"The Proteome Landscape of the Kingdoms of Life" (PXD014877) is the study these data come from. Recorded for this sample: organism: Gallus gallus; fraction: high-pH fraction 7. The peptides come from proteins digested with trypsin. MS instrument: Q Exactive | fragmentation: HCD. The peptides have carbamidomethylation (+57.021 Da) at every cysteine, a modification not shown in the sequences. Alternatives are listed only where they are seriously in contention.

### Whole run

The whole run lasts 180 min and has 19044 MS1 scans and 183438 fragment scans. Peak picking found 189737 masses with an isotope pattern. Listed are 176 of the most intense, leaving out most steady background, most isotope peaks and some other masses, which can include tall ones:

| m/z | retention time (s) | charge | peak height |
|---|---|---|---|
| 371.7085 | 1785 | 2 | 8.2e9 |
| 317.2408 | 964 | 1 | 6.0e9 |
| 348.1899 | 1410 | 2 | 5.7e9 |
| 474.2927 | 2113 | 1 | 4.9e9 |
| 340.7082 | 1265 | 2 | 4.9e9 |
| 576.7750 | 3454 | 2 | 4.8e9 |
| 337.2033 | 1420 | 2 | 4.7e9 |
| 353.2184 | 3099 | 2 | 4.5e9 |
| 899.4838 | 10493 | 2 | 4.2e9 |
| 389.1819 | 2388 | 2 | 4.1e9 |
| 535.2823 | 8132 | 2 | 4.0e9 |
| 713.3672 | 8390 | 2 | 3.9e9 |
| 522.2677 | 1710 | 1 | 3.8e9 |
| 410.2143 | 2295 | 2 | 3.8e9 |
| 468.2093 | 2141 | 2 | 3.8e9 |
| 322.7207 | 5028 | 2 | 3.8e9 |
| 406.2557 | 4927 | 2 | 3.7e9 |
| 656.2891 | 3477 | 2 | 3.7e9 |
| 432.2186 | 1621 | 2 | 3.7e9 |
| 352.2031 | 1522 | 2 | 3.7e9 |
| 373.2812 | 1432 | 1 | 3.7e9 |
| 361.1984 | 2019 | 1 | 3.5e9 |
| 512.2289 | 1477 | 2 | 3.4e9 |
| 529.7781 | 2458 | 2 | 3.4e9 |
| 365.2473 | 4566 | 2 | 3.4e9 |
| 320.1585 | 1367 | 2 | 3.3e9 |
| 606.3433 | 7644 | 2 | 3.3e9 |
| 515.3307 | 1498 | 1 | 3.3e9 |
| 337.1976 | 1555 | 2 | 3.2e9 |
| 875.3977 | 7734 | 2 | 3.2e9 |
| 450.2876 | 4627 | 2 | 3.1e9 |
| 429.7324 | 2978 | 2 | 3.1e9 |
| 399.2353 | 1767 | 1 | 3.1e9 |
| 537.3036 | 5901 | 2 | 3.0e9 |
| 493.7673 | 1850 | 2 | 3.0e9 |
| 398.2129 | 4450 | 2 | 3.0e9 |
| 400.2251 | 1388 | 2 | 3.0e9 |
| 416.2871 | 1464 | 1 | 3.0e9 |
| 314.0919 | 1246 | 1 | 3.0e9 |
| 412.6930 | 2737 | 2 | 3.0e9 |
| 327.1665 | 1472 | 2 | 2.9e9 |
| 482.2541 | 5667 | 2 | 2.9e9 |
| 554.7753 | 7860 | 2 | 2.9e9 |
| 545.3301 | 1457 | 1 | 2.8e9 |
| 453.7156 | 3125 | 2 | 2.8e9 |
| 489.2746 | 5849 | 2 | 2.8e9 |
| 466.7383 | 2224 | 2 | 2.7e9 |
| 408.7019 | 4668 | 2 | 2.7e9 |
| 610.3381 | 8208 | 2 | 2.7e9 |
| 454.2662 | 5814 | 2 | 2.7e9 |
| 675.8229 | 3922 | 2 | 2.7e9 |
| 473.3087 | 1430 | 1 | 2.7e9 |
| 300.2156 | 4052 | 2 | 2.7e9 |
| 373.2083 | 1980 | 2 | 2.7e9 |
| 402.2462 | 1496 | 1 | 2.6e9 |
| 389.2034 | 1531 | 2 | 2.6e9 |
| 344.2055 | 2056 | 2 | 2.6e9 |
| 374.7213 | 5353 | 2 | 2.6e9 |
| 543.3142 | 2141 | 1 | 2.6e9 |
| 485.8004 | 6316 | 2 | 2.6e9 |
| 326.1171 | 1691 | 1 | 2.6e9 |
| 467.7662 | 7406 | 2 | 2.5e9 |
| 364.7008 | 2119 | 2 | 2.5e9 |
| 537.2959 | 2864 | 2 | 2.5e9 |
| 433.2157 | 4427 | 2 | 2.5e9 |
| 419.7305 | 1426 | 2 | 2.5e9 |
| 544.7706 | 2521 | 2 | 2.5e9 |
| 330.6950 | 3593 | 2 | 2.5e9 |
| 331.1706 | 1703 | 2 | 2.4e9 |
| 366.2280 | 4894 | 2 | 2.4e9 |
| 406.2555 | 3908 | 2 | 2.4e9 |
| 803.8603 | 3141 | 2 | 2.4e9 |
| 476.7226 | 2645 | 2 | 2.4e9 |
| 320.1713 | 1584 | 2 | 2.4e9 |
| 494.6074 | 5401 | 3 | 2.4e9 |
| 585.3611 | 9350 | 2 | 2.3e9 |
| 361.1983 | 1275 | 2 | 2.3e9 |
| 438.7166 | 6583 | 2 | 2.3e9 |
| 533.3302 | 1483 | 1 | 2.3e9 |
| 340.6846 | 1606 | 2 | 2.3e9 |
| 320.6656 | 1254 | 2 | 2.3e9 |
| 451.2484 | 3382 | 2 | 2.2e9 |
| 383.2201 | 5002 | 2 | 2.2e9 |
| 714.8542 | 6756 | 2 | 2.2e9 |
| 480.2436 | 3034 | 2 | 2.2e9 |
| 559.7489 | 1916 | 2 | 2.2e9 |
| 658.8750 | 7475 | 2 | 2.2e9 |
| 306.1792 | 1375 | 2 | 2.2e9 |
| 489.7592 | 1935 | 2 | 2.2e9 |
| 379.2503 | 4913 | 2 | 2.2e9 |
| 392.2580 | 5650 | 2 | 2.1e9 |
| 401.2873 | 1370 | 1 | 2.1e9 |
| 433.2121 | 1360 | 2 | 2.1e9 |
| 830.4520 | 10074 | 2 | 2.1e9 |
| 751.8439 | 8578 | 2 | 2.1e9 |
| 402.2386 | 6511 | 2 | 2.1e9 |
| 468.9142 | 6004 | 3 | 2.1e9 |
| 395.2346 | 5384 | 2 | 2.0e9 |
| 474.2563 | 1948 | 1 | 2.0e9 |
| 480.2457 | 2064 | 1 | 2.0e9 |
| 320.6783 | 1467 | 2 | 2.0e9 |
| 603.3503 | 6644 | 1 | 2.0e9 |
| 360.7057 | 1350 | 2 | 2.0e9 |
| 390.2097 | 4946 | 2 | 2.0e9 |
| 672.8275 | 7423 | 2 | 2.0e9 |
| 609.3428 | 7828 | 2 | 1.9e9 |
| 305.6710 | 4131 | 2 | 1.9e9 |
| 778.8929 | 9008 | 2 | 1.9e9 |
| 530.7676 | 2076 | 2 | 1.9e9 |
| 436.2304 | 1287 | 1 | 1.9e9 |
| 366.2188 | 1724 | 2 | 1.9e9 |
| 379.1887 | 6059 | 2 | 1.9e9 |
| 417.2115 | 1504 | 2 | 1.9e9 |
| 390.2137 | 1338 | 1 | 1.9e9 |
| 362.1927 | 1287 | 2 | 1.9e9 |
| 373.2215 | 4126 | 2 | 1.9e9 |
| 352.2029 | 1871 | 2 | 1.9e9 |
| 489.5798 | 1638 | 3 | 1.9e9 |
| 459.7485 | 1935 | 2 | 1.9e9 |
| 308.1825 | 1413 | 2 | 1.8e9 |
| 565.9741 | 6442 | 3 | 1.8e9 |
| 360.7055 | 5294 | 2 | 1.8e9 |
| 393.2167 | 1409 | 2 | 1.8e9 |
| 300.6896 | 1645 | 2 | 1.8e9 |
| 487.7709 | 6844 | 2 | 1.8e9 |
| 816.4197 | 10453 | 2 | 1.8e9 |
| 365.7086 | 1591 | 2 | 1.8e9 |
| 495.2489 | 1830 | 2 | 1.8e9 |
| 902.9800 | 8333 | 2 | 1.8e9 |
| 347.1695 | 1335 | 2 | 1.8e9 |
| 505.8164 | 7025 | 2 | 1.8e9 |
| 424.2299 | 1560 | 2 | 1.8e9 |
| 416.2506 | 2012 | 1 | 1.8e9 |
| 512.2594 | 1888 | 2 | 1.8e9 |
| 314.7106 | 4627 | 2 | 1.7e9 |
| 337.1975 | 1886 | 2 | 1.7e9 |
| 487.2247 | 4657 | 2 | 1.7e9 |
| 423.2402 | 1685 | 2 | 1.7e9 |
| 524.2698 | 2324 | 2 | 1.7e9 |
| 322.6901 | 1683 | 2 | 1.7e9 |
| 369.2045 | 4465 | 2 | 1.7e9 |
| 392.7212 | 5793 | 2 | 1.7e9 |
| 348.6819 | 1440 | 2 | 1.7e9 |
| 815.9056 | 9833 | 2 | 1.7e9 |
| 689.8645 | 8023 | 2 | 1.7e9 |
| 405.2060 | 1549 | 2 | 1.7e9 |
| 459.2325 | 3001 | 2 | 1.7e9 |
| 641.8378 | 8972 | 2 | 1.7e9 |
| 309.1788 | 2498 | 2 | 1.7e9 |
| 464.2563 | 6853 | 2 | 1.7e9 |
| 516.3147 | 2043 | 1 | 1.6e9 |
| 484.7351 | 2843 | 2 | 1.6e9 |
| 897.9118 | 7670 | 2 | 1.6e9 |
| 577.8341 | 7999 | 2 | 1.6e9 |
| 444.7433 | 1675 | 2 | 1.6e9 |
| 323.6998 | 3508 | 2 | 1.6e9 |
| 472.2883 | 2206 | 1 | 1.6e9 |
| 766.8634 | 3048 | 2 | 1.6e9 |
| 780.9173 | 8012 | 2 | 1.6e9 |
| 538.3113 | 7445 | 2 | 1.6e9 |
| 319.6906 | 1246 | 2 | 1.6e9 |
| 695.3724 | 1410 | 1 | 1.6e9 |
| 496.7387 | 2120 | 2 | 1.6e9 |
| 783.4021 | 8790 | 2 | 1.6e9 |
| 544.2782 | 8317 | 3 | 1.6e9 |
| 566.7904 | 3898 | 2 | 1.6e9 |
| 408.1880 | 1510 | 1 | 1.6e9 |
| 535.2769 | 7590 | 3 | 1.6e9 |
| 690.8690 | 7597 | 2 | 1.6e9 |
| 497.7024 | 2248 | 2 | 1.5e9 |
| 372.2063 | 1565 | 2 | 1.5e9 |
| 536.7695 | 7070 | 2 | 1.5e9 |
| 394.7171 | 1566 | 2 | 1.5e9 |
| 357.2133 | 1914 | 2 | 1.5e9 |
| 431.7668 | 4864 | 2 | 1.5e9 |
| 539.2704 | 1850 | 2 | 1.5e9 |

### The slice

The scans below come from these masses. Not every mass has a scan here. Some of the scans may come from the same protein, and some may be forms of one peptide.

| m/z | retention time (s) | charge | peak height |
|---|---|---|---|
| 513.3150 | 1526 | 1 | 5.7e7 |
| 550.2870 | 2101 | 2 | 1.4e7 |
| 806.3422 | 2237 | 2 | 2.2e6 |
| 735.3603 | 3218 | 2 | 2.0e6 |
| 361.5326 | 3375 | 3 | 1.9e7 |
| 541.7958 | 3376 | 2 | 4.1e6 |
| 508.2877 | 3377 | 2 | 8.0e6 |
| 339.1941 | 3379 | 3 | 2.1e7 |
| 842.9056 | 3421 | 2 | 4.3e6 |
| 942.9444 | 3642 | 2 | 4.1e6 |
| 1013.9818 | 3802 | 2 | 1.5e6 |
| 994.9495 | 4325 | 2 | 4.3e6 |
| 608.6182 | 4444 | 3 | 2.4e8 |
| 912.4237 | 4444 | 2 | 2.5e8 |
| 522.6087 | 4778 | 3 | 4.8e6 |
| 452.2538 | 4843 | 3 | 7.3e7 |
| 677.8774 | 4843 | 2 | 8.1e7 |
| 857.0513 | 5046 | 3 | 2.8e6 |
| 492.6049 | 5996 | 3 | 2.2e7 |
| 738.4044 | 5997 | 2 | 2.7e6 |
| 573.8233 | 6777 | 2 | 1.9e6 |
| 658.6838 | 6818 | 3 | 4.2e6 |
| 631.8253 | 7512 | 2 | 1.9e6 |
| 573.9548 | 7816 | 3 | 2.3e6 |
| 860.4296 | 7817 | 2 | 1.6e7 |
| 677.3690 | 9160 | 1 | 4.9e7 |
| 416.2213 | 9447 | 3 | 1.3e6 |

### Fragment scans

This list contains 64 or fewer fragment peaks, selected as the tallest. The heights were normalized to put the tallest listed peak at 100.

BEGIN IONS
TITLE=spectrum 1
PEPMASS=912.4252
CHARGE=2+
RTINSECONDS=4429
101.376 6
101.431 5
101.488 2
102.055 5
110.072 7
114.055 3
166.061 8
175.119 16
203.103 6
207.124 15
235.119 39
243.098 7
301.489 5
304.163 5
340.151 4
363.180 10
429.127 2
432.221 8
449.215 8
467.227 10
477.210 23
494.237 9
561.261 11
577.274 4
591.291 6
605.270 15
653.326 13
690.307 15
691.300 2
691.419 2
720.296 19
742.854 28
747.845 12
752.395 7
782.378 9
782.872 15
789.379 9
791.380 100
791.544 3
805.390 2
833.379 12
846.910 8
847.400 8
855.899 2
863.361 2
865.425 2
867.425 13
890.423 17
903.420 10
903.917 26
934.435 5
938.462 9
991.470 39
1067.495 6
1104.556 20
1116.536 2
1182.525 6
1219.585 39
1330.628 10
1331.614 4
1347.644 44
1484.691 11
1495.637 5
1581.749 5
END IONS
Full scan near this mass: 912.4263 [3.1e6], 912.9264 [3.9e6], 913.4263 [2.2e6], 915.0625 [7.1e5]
Sequences that fit: {"[Acetyl]-AEPHQDITTVEEQER": "99%"}
Interpreted peaks:
102.055 imm E
110.072 imm H
114.055 b1
175.119 y1
203.103 int TT
207.124 int PH-28
235.119 int PH
243.098 b2
304.163 y2
340.151 b3
363.180 int PHQ
432.221 y3
449.215 a4
477.210 b4
494.237 int HQDI
561.261 y4
577.274 a5
591.291 int PHQDI
605.270 b5
690.307 y5
720.296 b6
742.854 y12^2+
782.378 y13-18^2+
782.872 y13-17^2+
789.379 y6
791.380 y13^2+
805.390 a7
833.379 b7
855.899 y14^2+
890.423 y7
903.420 precursor-18^2+
903.917 precursor-17^2+
934.435 b8
991.470 y8
1104.556 y9
1116.536 b10-18
1219.585 y10
1347.644 y11
1484.691 y12
1581.749 y13

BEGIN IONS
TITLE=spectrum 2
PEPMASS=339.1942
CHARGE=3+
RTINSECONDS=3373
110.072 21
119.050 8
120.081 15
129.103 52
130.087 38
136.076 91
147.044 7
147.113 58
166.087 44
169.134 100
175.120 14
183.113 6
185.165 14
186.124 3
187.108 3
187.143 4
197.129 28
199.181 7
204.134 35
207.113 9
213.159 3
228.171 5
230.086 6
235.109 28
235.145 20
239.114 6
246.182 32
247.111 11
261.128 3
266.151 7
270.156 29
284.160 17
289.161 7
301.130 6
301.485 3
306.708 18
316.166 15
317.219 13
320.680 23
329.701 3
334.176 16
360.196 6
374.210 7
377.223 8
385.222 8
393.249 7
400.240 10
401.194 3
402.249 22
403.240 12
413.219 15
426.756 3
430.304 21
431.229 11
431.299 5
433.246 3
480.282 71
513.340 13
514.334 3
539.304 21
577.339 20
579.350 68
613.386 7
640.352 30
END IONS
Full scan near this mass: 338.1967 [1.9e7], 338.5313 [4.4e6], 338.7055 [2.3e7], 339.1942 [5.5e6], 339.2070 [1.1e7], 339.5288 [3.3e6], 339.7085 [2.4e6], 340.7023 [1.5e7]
Sequences that fit: {"YVITHLNR": "99%"}
Interpreted peaks:
110.072 imm H
136.076 imm Y
175.120 y1
235.145 a2
270.156 y4^2+
289.161 y2
320.680 y5^2+
377.223 y6^2+
385.222 y3-17
402.249 y3
426.756 y7^2+
539.304 y4
640.352 y5

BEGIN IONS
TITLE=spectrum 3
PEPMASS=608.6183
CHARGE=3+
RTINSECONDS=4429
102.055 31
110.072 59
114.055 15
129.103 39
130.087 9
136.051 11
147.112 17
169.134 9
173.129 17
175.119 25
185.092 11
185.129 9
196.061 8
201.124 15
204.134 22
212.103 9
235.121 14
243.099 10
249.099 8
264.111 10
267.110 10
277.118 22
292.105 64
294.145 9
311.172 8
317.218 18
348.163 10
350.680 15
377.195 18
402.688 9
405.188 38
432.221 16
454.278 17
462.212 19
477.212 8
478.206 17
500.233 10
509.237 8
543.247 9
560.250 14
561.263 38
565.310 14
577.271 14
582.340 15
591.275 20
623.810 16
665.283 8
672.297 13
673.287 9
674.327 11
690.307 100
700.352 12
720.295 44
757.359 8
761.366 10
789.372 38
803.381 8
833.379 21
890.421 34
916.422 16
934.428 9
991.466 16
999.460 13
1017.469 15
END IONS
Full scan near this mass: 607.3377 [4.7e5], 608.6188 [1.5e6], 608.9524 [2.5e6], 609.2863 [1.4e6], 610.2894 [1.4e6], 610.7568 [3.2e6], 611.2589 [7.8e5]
The same neutral mass as scan 1, in a different charge state and at about the same time. The peaks in common include scan 1's b8, y1, y3, y4, y5, y6, y7 and y8.
Sequences that fit: {"[Acetyl]-AEPHQDITTVEEQER": "99%"}
Interpreted peaks:
102.055 imm E
110.072 imm H
114.055 b1
173.129 int TV-28
175.119 y1
201.124 int TV
235.121 int PH
243.099 b2
432.221 y3
477.212 b4
478.206 int PHQD
509.237 b9-18^2+
543.247 y4-18
561.263 y4
672.297 y5-18
673.287 y5-17
674.327 y11^2+
690.307 y5
720.295 b6
789.372 y6
833.379 b7
890.421 y7
916.422 b8-18
934.428 b8
991.466 y8
1017.469 b9-18

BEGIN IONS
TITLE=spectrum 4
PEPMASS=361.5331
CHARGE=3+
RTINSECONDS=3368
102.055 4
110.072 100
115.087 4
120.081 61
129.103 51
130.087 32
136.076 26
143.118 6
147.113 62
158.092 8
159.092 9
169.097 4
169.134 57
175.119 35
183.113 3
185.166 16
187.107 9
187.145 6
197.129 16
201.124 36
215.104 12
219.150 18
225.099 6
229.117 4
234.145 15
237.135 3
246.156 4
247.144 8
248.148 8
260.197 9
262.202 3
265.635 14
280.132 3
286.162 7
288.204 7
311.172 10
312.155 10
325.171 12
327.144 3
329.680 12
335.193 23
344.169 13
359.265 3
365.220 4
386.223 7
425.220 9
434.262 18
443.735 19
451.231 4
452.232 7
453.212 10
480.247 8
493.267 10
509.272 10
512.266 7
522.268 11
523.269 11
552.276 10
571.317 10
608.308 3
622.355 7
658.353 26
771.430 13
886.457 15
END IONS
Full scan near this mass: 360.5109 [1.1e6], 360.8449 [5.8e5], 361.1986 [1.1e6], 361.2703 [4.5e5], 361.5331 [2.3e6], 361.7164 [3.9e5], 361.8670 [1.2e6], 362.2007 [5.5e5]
Sequences that fit: {"PVDLSHVTSK": "99%"}
Interpreted peaks:
110.072 imm H
129.103 y1-18
130.087 y1-17
147.113 y1
159.092 y3-18^2+
169.134 a2
183.113 int LS-18
187.107 int VD-28
197.129 b2
201.124 int LS
215.104 int VD
225.099 int SH
229.117 int DL
234.145 y2
237.135 int HV
286.162 y5^2+
312.155 b3
325.171 b6^2+
329.680 y6^2+
335.193 y3
386.223 y7^2+
425.220 b8^2+
434.262 y4
443.735 y8^2+
453.212 int DLSH
493.267 y9^2+
512.266 b5
571.317 y5
658.353 y6
771.430 y7
886.457 y8

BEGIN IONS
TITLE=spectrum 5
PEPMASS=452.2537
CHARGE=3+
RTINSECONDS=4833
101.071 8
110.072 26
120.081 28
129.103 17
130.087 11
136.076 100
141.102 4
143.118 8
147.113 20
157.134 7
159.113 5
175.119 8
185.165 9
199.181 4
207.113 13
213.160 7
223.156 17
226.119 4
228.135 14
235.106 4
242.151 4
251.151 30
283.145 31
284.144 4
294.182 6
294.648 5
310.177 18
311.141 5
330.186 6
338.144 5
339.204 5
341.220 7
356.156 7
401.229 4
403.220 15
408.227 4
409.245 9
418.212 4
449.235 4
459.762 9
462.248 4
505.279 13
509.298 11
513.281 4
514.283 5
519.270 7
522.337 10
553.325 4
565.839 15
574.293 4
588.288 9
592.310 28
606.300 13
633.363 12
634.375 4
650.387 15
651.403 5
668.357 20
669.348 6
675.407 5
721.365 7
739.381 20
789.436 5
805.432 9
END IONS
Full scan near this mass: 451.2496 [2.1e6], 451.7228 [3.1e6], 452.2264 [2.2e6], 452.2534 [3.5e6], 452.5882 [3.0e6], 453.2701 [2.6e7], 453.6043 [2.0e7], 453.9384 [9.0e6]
Sequences that fit: {"HIPGGGSVQIVYK": "99%"}
Interpreted peaks:
101.071 imm Q
110.072 imm H
129.103 y1-18
130.087 y1-17
136.076 imm Y
147.113 y1
185.165 int IV-28
213.160 int IV
223.156 a2
228.135 int VQ
242.151 int QI
251.151 b2
294.648 b7-18^2+
310.177 y2
341.220 int VQI
356.156 int PGGGS
409.245 y3
462.248 b5
514.283 b11-18^2+
519.270 b6
588.288 b7-18
606.300 b7
633.363 y5-17
650.387 y5

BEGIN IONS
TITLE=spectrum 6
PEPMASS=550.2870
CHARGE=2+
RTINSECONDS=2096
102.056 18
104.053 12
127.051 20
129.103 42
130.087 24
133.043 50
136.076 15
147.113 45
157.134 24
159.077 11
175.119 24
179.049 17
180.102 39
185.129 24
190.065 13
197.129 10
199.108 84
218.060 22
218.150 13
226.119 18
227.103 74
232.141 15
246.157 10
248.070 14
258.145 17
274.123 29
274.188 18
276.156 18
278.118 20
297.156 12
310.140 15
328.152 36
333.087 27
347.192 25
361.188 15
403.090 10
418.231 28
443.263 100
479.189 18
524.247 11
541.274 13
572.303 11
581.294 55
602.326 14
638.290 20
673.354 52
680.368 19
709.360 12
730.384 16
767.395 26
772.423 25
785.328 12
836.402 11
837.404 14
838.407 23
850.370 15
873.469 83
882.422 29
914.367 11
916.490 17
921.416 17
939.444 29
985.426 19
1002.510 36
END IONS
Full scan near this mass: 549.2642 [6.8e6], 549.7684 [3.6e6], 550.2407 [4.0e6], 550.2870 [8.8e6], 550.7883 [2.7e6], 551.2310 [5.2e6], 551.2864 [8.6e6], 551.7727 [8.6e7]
Sequences that fit: {"PETVTEPQAK": "99%"}
Interpreted peaks:
102.056 imm E
129.103 y1-18
130.087 y1-17
147.113 y1
199.108 a2
218.150 y2
227.103 b2
297.156 int PQA
310.140 b3-18
328.152 b3
443.263 y4
572.303 y5
673.354 y6
772.423 y7
873.469 y8
882.422 b8
1002.510 y9

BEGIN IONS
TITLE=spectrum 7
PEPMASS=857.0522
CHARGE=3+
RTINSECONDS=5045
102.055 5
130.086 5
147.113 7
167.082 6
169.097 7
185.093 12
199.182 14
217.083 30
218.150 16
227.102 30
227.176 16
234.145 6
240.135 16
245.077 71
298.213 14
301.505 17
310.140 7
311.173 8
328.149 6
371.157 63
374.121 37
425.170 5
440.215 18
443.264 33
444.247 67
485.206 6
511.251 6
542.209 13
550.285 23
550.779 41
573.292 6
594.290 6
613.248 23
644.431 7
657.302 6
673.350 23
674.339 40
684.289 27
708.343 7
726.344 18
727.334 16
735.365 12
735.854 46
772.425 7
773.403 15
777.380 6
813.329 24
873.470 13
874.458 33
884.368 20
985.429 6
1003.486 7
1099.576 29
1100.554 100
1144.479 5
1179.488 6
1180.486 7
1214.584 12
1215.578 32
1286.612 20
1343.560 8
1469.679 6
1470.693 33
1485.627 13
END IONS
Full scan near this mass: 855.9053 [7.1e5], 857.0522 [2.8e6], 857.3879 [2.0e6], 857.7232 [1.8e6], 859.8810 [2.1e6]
Sequences that fit: {"DEEPAAAEATNPSADPETVTEPQ[Deamidated]AK": "98%"}
Interpreted peaks:
102.055 imm E
130.086 y1-17
147.113 y1
167.082 int PS-18
169.097 int PA
185.093 int PS
217.083 a2
218.150 y2
227.102 int EP
240.135 int PAA
245.077 b2
310.140 int PET-18
311.173 int PAAA
328.149 int PET
371.157 int PSAD
374.121 b3
440.215 int PAAAE
444.247 y4
511.251 int PAAAEA
542.209 b5
550.779 y10^2+
573.292 y5
613.248 b6
657.302 y6-17
674.339 y6
684.289 b7
727.334 y14-17^2+
735.854 y14^2+
773.403 y7
813.329 b8
874.458 y8
884.368 b9
1003.486 y9
1100.554 y10
1179.488 b12-17
1180.486 b12-17 isotope
1215.578 y11
1286.612 y12
1470.693 y14

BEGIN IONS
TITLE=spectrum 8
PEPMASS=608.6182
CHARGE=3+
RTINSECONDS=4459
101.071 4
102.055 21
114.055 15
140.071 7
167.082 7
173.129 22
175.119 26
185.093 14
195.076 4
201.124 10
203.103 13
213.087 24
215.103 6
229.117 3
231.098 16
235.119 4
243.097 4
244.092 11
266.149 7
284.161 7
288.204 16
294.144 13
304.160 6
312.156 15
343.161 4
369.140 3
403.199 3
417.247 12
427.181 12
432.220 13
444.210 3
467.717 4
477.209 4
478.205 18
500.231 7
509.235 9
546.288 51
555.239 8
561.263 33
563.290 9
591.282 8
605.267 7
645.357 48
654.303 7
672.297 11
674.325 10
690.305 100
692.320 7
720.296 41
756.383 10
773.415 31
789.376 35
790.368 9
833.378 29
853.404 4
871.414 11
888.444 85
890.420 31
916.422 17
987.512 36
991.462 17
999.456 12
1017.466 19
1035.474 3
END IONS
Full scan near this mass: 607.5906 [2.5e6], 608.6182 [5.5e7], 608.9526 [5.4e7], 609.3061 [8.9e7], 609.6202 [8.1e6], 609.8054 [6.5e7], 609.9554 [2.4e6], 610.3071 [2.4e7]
The same precursor as scan 3. Shared peaks include scan 3's y1, y3, y4, y5, y6, y7, y8 and y11^2+.
Sequences that fit: {"[Acetyl]-AEPHQDITTVEEQER": "99%"}
Interpreted peaks:
101.071 imm Q
102.055 imm E
114.055 b1
173.129 int TV-28
175.119 y1
185.093 int TT-18
201.124 int TV
203.103 int TT
215.103 a2
229.117 int DI
235.119 int PH
243.097 b2
244.092 int QD
304.160 y2
312.156 a3
432.220 y3
467.717 b8^2+
477.209 b4
478.205 int PHQD
509.235 b9-18^2+
561.263 y4
605.267 b5
672.297 y5-18
674.325 y11^2+
690.305 y5
720.296 b6
789.376 y6
833.378 b7
890.420 y7
916.422 b8-18
991.462 y8
1017.466 b9-18
1035.474 b9

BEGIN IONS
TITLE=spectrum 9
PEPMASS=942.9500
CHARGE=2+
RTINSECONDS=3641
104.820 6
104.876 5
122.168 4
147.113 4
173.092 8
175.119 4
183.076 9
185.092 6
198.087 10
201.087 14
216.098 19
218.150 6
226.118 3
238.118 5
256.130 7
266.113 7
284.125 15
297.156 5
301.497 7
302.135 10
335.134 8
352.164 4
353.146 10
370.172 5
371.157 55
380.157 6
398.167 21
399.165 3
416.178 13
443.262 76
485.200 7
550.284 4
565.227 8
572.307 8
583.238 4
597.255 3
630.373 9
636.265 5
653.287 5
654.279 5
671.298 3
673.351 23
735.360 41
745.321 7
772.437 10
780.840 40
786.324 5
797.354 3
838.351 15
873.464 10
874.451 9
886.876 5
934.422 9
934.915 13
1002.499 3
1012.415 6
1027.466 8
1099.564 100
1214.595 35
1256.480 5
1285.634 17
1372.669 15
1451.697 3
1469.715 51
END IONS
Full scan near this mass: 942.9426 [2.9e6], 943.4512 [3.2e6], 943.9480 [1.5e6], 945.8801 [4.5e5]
Compared with scan 6, this peptide measures about 785.33 Da heavier. The peaks in common include scan 6's y1, y2, y4, y5, y6, y8 and y9. Shifted by that mass: that scan's b2 to 1012.415 (b10 here).
Sequences that fit: {"EATNPSADPETVTEPQAK": "90%"}
Interpreted peaks:
147.113 y1
173.092 a2
183.076 b2-18
185.092 int PS
198.087 int TN-18
201.087 b2
216.098 int TN
218.150 y2
226.118 int PQ
238.118 int PSA-18
256.130 int PSA
284.125 b3-18
297.156 int PQA
302.135 b3
370.172 int NPSA
371.157 int PSAD
398.167 b4-18
416.178 b4
443.262 y4
550.284 y10^2+
572.307 y5
583.238 b6-17
597.255 int PSADPE
653.287 b7-18
654.279 b7-17
671.298 b7
673.351 y6
735.360 y14^2+
786.324 b8
873.464 y8
934.422 precursor-17^2+
934.915 precursor-17^2+ isotope
1002.499 y9
1012.415 b10
1099.564 y10
1214.595 y11
1285.634 y12
1372.669 y13
1451.697 y14-18
1469.715 y14

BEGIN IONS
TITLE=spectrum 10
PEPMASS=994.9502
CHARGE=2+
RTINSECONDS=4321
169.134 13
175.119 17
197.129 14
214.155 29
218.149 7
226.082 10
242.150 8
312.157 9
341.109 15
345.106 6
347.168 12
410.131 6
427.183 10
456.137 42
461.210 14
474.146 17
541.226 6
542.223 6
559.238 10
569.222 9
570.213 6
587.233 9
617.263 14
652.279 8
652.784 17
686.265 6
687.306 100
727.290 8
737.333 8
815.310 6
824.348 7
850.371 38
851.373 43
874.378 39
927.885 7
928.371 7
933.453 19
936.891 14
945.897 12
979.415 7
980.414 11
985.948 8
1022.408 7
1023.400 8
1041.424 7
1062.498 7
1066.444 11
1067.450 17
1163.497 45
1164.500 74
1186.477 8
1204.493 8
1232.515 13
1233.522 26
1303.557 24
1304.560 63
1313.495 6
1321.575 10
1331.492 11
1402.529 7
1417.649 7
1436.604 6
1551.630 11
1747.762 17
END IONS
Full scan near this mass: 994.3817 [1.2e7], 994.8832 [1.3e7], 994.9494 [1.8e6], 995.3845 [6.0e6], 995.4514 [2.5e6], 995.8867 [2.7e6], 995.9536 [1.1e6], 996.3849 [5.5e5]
Sequences that fit: {"QIPVDDGSDEPVSETSDAK": "90%"}
Interpreted peaks:
214.155 a2
218.149 y2
242.150 b2
312.157 int PVD
427.183 int PVDD
652.279 y13-18^2+
652.784 y13-17^2+
737.333 y7
874.378 y17^2+
933.453 y9
985.948 precursor-18^2+
1062.498 y10
1303.557 y13-18
1304.560 y13-17
1321.575 y13
1436.604 y14
1551.630 y15
1747.762 y17

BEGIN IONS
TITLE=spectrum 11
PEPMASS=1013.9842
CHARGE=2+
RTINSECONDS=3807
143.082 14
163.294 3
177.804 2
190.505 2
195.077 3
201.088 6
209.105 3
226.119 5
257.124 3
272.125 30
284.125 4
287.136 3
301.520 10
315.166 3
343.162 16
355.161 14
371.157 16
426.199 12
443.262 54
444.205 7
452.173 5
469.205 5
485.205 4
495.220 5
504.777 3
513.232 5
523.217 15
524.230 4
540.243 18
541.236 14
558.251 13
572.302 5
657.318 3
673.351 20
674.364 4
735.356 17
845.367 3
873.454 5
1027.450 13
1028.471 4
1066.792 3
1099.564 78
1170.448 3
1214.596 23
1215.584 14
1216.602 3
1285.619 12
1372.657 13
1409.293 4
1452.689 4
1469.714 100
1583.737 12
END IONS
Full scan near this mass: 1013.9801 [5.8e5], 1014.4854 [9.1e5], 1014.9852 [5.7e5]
Compared with scan 9, the neutral mass is about 142.07 Da heavier. Recurring here: scan 9's y6, y8, y10, y11, y12, y13, y14 and y14^2+. Moved by the same mass: scan 9's b2 to 343.162 (b4 here), b3 to 444.205 (b5 here), b4 to 558.251 (b6 here).
Sequences that fit: {"AAEATNPSADPETVTEPQAK": "99%"}
Interpreted peaks:
143.082 b2
201.088 int AE
226.119 int PQ
272.125 b3
284.125 int ADP
287.136 int ATN
315.166 a4
343.162 b4
355.161 int EPQ
371.157 int PSAD
426.199 b5-18
443.262 y4
444.205 b5
540.243 b6-18
558.251 b6
572.302 y5
673.351 y6
735.356 y14^2+
873.454 y8
1099.564 y10
1214.596 y11
1285.619 y12
1372.657 y13
1452.689 y14-17
1469.714 y14
1583.737 y15

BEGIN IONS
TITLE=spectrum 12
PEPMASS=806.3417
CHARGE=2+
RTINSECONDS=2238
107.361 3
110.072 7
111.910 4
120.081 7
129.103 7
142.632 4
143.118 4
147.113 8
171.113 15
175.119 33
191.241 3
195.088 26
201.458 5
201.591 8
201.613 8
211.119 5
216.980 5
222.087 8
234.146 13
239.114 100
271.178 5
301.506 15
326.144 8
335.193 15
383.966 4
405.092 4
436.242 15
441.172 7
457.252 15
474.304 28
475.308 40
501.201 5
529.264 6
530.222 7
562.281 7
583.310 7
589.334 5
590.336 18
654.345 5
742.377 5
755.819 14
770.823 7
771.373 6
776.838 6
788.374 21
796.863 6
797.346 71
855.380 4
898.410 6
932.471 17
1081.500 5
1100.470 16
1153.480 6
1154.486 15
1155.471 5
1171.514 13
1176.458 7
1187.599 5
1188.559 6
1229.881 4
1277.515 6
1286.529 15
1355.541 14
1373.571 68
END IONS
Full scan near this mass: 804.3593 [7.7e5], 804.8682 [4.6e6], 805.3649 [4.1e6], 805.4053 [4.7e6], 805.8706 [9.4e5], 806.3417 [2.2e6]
Sequences that fit: {"THSDASDDEAFTTSK": "99%"}
Interpreted peaks:
110.072 imm H
120.081 imm F
129.103 y1-18
147.113 y1
211.119 a2
234.146 y2
239.114 b2
326.144 b3
335.193 y3
436.242 y4
441.172 b4
583.310 y5
654.345 y6
755.819 y14^2+
797.346 precursor-18^2+
898.410 y8
1100.470 y10
1154.486 y11-17
1171.514 y11
1176.458 b11
1286.529 y12
1373.571 y13

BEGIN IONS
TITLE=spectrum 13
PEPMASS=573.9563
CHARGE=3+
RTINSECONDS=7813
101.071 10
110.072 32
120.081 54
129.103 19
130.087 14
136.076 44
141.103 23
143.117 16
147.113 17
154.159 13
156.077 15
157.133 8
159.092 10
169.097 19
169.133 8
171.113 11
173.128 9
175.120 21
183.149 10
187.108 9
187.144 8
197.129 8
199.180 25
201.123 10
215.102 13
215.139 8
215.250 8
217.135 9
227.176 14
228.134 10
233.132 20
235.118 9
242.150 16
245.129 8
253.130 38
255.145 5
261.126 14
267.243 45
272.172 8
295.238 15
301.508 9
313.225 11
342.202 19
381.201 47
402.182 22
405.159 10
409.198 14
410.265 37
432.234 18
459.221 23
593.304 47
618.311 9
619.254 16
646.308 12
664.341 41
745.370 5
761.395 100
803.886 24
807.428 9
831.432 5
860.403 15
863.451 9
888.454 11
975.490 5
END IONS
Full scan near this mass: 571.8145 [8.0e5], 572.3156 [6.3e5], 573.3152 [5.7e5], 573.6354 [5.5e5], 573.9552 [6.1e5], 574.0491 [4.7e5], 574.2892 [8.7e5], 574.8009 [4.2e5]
Sequences that fit: {"LQCPFVDVPAGTYPR": "99%"}
Interpreted peaks:
101.071 imm Q
120.081 imm F
136.076 imm Y
175.120 y1
242.150 b2
255.145 y2-17
272.172 y2
381.201 y7^2+
402.182 b3
405.159 int CPF
459.221 int PFVD
593.304 y5
618.311 a5
646.308 b5
664.341 y6
745.370 b6
761.395 y7
803.886 y14^2+
860.403 b7
975.490 y9

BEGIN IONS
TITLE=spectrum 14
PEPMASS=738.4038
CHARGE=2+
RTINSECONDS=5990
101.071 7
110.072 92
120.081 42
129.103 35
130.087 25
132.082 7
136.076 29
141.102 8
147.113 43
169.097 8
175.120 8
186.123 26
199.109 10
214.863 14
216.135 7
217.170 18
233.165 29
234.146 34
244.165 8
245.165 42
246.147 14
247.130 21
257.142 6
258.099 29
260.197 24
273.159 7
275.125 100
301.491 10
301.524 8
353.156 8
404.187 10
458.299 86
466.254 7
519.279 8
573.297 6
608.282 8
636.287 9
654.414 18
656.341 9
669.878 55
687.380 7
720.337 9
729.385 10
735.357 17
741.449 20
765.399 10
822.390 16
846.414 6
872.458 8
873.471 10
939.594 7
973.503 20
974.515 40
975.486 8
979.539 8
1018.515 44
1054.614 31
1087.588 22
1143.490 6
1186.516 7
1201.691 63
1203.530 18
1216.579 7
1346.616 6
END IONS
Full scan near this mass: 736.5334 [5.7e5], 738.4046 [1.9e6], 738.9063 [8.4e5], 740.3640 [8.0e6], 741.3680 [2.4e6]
Sequences that fit: {"HHFDVVSPVPTIK": "99%"}
Interpreted peaks:
110.072 imm H
120.081 imm F
129.103 y1-18
130.087 y1-17
147.113 y1
199.109 int PT
247.130 a2
260.197 y2
275.125 b2
404.187 b3-18
458.299 y4
636.287 b5
654.414 y6
656.341 b12-18^2+
669.878 y12^2+
735.357 b6
741.449 y7
822.390 b7
939.594 y9
1018.515 b9
1054.614 y10
1201.691 y11

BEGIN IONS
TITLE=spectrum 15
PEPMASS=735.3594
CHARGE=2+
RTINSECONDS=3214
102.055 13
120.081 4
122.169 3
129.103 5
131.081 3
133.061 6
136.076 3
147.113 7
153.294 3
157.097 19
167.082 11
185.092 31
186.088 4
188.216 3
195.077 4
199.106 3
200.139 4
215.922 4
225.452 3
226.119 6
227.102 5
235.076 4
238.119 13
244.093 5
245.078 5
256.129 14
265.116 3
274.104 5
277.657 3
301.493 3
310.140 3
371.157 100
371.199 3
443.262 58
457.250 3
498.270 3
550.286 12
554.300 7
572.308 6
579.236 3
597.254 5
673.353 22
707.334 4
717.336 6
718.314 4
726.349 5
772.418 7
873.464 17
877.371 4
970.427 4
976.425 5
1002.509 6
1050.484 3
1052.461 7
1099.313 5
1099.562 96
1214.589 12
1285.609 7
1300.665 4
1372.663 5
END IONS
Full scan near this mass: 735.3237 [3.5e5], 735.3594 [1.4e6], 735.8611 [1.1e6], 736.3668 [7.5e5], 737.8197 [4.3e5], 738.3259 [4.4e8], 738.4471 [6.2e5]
Relative to scan 6, this peptide measures about 370.14 Da heavier. Shared peaks include scan 6's y1, y4, y5, y6, y7, y8 and y9. Shifted by that mass: that scan's b2 to 597.254 (b6 here).
Sequences that fit: {"PSADPETVTEPQAK": "99%"}
Interpreted peaks:
102.055 imm E
129.103 y1-18
147.113 y1
157.097 a2
167.082 b2-18
185.092 b2
199.106 int PE-28
200.139 y2-18
226.119 int PQ
227.102 int PE
238.119 b3-18
256.129 b3
274.104 int SAD
371.157 b4
443.262 y4
550.286 y10^2+
554.300 y5-18
572.308 y5
579.236 b6-18
597.254 b6
673.353 y6
726.349 precursor-18^2+
772.418 y7
873.464 y8
1002.509 y9
1099.562 y10
1214.589 y11
1372.663 y13

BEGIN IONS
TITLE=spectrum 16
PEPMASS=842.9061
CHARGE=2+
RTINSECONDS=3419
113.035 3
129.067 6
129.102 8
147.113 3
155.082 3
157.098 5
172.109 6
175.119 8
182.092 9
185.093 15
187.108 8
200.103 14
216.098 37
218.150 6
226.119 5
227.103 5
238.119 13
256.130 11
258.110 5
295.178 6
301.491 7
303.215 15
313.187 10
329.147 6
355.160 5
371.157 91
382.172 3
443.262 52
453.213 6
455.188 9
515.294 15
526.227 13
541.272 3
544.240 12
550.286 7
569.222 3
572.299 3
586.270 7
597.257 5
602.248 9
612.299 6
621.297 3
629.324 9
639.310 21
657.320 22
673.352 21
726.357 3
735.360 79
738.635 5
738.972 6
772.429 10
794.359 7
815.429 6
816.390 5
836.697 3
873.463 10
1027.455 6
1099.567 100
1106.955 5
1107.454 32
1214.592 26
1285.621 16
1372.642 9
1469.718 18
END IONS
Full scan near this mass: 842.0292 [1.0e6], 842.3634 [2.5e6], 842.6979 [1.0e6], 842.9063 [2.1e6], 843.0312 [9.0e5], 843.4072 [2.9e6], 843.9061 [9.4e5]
Relative to scan 9, this peptide measures about 200.09 Da lighter. Shared peaks include scan 9's y8, y10, y10^2+, y11, y12, y13, y14 and y14^2+.
Sequences that fit: {"TNPSADPETVTEPQAK": "99%"}
Interpreted peaks:
129.102 y1-18
147.113 y1
157.098 int PS-28
172.109 int QA-28
185.093 int PS
200.103 int QA
216.098 b2
218.150 y2
226.119 int PQ
227.103 int PE
238.119 int PSA-18
256.130 int PSA
355.160 int EPQ
371.157 int PSAD
382.172 b4-18
443.262 y4
453.213 b5-18
541.272 y10-18^2+
550.286 y10^2+
569.222 b6-17
572.299 y5
597.257 int PSADPE
673.352 y6
726.357 y14-18^2+
735.360 y14^2+
772.429 y7
873.463 y8
1099.567 y10
1214.592 y11
1285.621 y12
1372.642 y13
1469.718 y14

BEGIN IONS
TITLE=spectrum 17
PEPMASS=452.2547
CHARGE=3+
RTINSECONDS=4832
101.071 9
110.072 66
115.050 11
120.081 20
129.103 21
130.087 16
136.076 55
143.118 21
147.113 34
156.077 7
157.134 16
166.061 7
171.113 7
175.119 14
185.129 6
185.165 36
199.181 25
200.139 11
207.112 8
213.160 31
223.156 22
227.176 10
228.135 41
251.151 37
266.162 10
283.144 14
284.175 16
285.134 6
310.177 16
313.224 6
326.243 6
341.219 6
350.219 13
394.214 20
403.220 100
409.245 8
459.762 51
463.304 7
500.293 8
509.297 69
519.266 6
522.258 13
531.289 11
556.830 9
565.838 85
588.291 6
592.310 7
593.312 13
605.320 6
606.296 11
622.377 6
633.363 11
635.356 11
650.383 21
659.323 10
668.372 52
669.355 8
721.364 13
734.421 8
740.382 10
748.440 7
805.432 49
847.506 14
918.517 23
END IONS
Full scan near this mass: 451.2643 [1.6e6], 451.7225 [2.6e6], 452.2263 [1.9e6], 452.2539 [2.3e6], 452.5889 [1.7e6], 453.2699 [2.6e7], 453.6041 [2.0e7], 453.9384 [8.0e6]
The same precursor as scan 5 and at about the same time. The peaks in common include scan 5's b2, b6, b7, y1, y2, y3 and y5.
Sequences that fit: {"HIPGGGSVQIVYK": "99%"}
Interpreted peaks:
101.071 imm Q
110.072 imm H
129.103 y1-18
130.087 y1-17
136.076 imm Y
147.113 y1
223.156 a2
251.151 b2
310.177 y2
341.219 int VQI
409.245 y3
519.266 b6
588.291 b7-18
606.296 b7
633.363 y5-17
650.383 y5

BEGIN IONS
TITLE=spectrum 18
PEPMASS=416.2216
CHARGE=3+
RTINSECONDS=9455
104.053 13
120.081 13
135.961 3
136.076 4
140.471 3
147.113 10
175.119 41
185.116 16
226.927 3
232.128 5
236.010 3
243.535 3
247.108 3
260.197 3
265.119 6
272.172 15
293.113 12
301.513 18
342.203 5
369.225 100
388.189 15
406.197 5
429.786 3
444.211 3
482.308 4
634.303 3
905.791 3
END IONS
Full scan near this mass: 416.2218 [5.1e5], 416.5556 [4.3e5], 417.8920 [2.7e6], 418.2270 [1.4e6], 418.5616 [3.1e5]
Sequences that fit: {"EYLLDMIPPR": "99%"}
Interpreted peaks:
104.053 imm M
136.076 imm Y
175.119 y1
185.116 y3^2+
265.119 a2
272.172 y2
293.113 b2
342.203 int LLD
369.225 y3
388.189 b3-18
406.197 b3
482.308 y4
634.303 b5

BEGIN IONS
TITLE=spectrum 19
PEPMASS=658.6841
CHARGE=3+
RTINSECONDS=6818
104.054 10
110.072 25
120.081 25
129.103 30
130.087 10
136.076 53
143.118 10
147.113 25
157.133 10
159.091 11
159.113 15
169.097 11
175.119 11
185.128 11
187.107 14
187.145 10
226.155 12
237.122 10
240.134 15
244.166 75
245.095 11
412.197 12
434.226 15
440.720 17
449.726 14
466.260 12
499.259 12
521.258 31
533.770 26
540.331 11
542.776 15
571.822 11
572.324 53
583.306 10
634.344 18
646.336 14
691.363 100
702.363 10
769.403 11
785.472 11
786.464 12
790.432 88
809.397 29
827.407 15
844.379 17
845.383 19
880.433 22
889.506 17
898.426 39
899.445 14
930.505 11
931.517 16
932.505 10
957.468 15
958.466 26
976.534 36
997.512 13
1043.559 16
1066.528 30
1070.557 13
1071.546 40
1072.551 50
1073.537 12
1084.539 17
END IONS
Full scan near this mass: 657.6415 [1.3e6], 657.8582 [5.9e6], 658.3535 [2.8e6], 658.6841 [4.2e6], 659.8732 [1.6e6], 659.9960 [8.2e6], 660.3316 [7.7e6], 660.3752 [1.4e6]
Sequences that fit: {"EPRPPSYAVSVVGLSGTEK as its M+1 isotope": "99%"}
Interpreted peaks:
129.103 y1-18
130.087 y1-17
136.076 imm Y
147.113 y1
159.113 int VS-28
169.097 int VS-18
187.107 int VS
434.226 y4
440.720 b8-18^2+
449.726 b8^2+
499.259 b9^2+
521.258 y5
533.770 b10-18^2+
542.776 b10^2+
583.306 b11-18^2+
634.344 y6
646.336 b6-18
691.363 y7
790.432 y8
809.397 b7-18
827.407 b7
880.433 b8-18
889.506 y9
976.534 y10
997.512 b9
1066.528 b10-18
1084.539 b10

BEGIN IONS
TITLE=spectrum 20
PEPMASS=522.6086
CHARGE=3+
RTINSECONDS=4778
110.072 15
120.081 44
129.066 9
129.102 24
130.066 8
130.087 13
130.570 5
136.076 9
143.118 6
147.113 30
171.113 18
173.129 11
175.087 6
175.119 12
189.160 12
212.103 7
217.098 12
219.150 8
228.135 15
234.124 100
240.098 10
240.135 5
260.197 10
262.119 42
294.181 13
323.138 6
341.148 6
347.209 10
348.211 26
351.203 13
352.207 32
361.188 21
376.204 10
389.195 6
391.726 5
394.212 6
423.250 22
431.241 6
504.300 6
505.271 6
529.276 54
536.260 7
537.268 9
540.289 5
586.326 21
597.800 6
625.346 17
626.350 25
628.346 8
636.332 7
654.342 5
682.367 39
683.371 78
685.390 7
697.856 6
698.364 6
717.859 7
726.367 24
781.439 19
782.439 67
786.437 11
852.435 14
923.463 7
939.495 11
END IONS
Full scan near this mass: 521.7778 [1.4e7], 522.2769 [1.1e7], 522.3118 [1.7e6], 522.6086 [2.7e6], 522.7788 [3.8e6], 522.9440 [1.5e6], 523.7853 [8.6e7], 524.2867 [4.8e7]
Sequences that fit: {"IGSLDNISHVPGGGNK as its M+1 isotope": "99%"}
Interpreted peaks:
110.072 imm H
129.102 y1-18
130.087 y1-17
143.118 a2
147.113 y1
171.113 b2
240.135 b3-18
529.276 y6
540.289 y11^2+
597.800 y12^2+
628.346 y7
654.342 y13^2+
697.856 y14^2+
698.364 y14^2+ isotope
717.859 y15-17^2+
726.367 y15^2+
852.435 y9

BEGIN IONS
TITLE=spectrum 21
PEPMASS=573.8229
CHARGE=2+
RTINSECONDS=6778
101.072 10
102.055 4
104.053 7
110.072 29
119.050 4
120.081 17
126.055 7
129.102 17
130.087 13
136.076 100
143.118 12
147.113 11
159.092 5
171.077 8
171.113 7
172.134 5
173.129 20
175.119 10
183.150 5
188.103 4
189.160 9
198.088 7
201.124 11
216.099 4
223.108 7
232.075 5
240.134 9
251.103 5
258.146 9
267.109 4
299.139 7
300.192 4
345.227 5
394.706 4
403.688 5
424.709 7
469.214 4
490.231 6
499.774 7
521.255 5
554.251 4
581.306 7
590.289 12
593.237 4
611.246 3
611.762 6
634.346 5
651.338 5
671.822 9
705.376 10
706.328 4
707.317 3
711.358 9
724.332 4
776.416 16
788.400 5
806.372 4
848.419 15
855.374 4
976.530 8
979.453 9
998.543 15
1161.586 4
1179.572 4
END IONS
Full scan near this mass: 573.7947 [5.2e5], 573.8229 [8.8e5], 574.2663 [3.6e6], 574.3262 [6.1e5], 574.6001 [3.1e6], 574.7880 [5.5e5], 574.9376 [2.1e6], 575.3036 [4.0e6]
Sequences that fit: {"AVSVVGLSGTEK": "80%", "none of these": "20%"}
Interpreted peaks:
102.055 imm E
129.102 y1-18
130.087 y1-17
143.118 a2
147.113 y1
171.113 b2
240.134 b3-18
258.146 b3
521.255 y5
634.346 y6
976.530 y10

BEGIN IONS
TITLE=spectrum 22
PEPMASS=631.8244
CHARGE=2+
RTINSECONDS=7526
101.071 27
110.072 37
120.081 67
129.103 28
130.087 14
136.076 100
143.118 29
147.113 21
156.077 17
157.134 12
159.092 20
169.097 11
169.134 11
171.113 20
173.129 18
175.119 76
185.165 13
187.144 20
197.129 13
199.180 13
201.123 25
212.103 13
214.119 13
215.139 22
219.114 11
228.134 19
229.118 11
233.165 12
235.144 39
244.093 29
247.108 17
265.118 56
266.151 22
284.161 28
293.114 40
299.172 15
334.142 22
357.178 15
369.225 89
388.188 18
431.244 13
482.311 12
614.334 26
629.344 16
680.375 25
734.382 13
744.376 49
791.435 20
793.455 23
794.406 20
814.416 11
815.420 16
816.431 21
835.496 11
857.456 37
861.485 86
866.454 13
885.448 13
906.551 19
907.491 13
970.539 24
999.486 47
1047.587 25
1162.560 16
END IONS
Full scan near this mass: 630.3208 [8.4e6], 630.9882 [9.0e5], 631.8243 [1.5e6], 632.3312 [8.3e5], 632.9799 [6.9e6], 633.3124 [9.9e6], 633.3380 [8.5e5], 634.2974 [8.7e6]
Against scan 18, the neutral mass is about 15.99 Da heavier. The peaks in common include scan 18's b2, y1, y3 and y4.
Sequences that fit: {"EYLLDM[Oxidation]IPPR": "99%"}
Interpreted peaks:
136.076 imm Y
175.119 y1
265.118 a2
293.114 b2
369.225 y3
388.188 b3-18
482.311 y4
629.344 y5
680.375 y6-64
744.376 y6
793.455 y7-64
857.456 y7
970.539 y8

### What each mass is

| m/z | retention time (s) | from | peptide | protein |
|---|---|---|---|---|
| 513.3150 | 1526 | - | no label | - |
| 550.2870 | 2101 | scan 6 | PETVTEPQAK | NOP2 |
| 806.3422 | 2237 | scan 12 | THSDASDDEAFTTSK | ARHGAP5 |
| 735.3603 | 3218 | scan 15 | PSADPETVTEPQAK | NOP2 |
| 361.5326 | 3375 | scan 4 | PVDLSHVTSK | MAPT |
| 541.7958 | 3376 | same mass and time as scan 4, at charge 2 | PVDLSHVTSK | MAPT |
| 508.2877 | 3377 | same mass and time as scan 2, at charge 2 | YVITHLNR | ARHGAP5 |
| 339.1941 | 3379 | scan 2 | YVITHLNR | ARHGAP5 |
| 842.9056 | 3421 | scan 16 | TNPSADPETVTEPQAK | NOP2 |
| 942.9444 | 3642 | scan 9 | EATNPSADPETVTEPQAK | NOP2 |
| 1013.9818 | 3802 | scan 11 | AAEATNPSADPETVTEPQAK | NOP2 |
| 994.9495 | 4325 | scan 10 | QIPVDDGSDEPVSETSDAK | MAPT |
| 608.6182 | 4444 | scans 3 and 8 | [Acetyl]-AEPHQDITTVEEQER | MAPT |
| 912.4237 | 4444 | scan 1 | [Acetyl]-AEPHQDITTVEEQER | MAPT |
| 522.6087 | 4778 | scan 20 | IGSLDNISHVPGGGNK as its M+1 isotope | MAPT |
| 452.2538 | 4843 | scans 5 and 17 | HIPGGGSVQIVYK | MAPT |
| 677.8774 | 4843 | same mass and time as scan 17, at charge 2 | HIPGGGSVQIVYK | MAPT |
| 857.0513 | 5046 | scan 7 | DEEPAAAEATNPSADPETVTEPQ[Deamidated]AK | NOP2 |
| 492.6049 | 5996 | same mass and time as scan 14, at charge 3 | HHFDVVSPVPTIK | ARHGAP5 |
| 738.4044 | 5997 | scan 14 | HHFDVVSPVPTIK | ARHGAP5 |
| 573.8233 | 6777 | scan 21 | AVSVVGLSGTEK (uncertain) | ARHGAP5, if the peptide is right |
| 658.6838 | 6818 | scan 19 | EPRPPSYAVSVVGLSGTEK as its M+1 isotope | ARHGAP5 |
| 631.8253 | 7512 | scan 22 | EYLLDM[Oxidation]IPPR | GATAD2B (or a close relative) |
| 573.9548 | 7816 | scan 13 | LQCPFVDVPAGTYPR | ARHGAP5 |
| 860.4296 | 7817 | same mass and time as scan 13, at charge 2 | LQCPFVDVPAGTYPR | ARHGAP5 |
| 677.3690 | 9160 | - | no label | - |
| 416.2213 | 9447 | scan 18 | EYLLDMIPPR | GATAD2B (or a close relative) |

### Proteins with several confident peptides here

- Scans 1, 3, 4, 5, 8, 10, 17 and 20: 5 peptides of Microtubule-associated protein (MAPT, A0A8V1A2K7). These scans cover residues 2-16, 26-44, 664-686 and 719-734 of its 806 residues.
- Scans 2, 12, 13, 14 and 19: 5 peptides of Rho GTPase-activating protein 5 (ARHGAP5, A0A8V0XQ98). These scans cover residues 7-25, 725-739, 759-771, 1173-1187 and 1389-1396 of its 1505 residues. Scan 21 may belong here too.
- Scans 6, 7, 9, 11, 15 and 16: 6 peptides of NOP2 nucleolar protein (NOP2, A0A8V0ZNS4). These scans cover residues 668-692 of its 752 residues.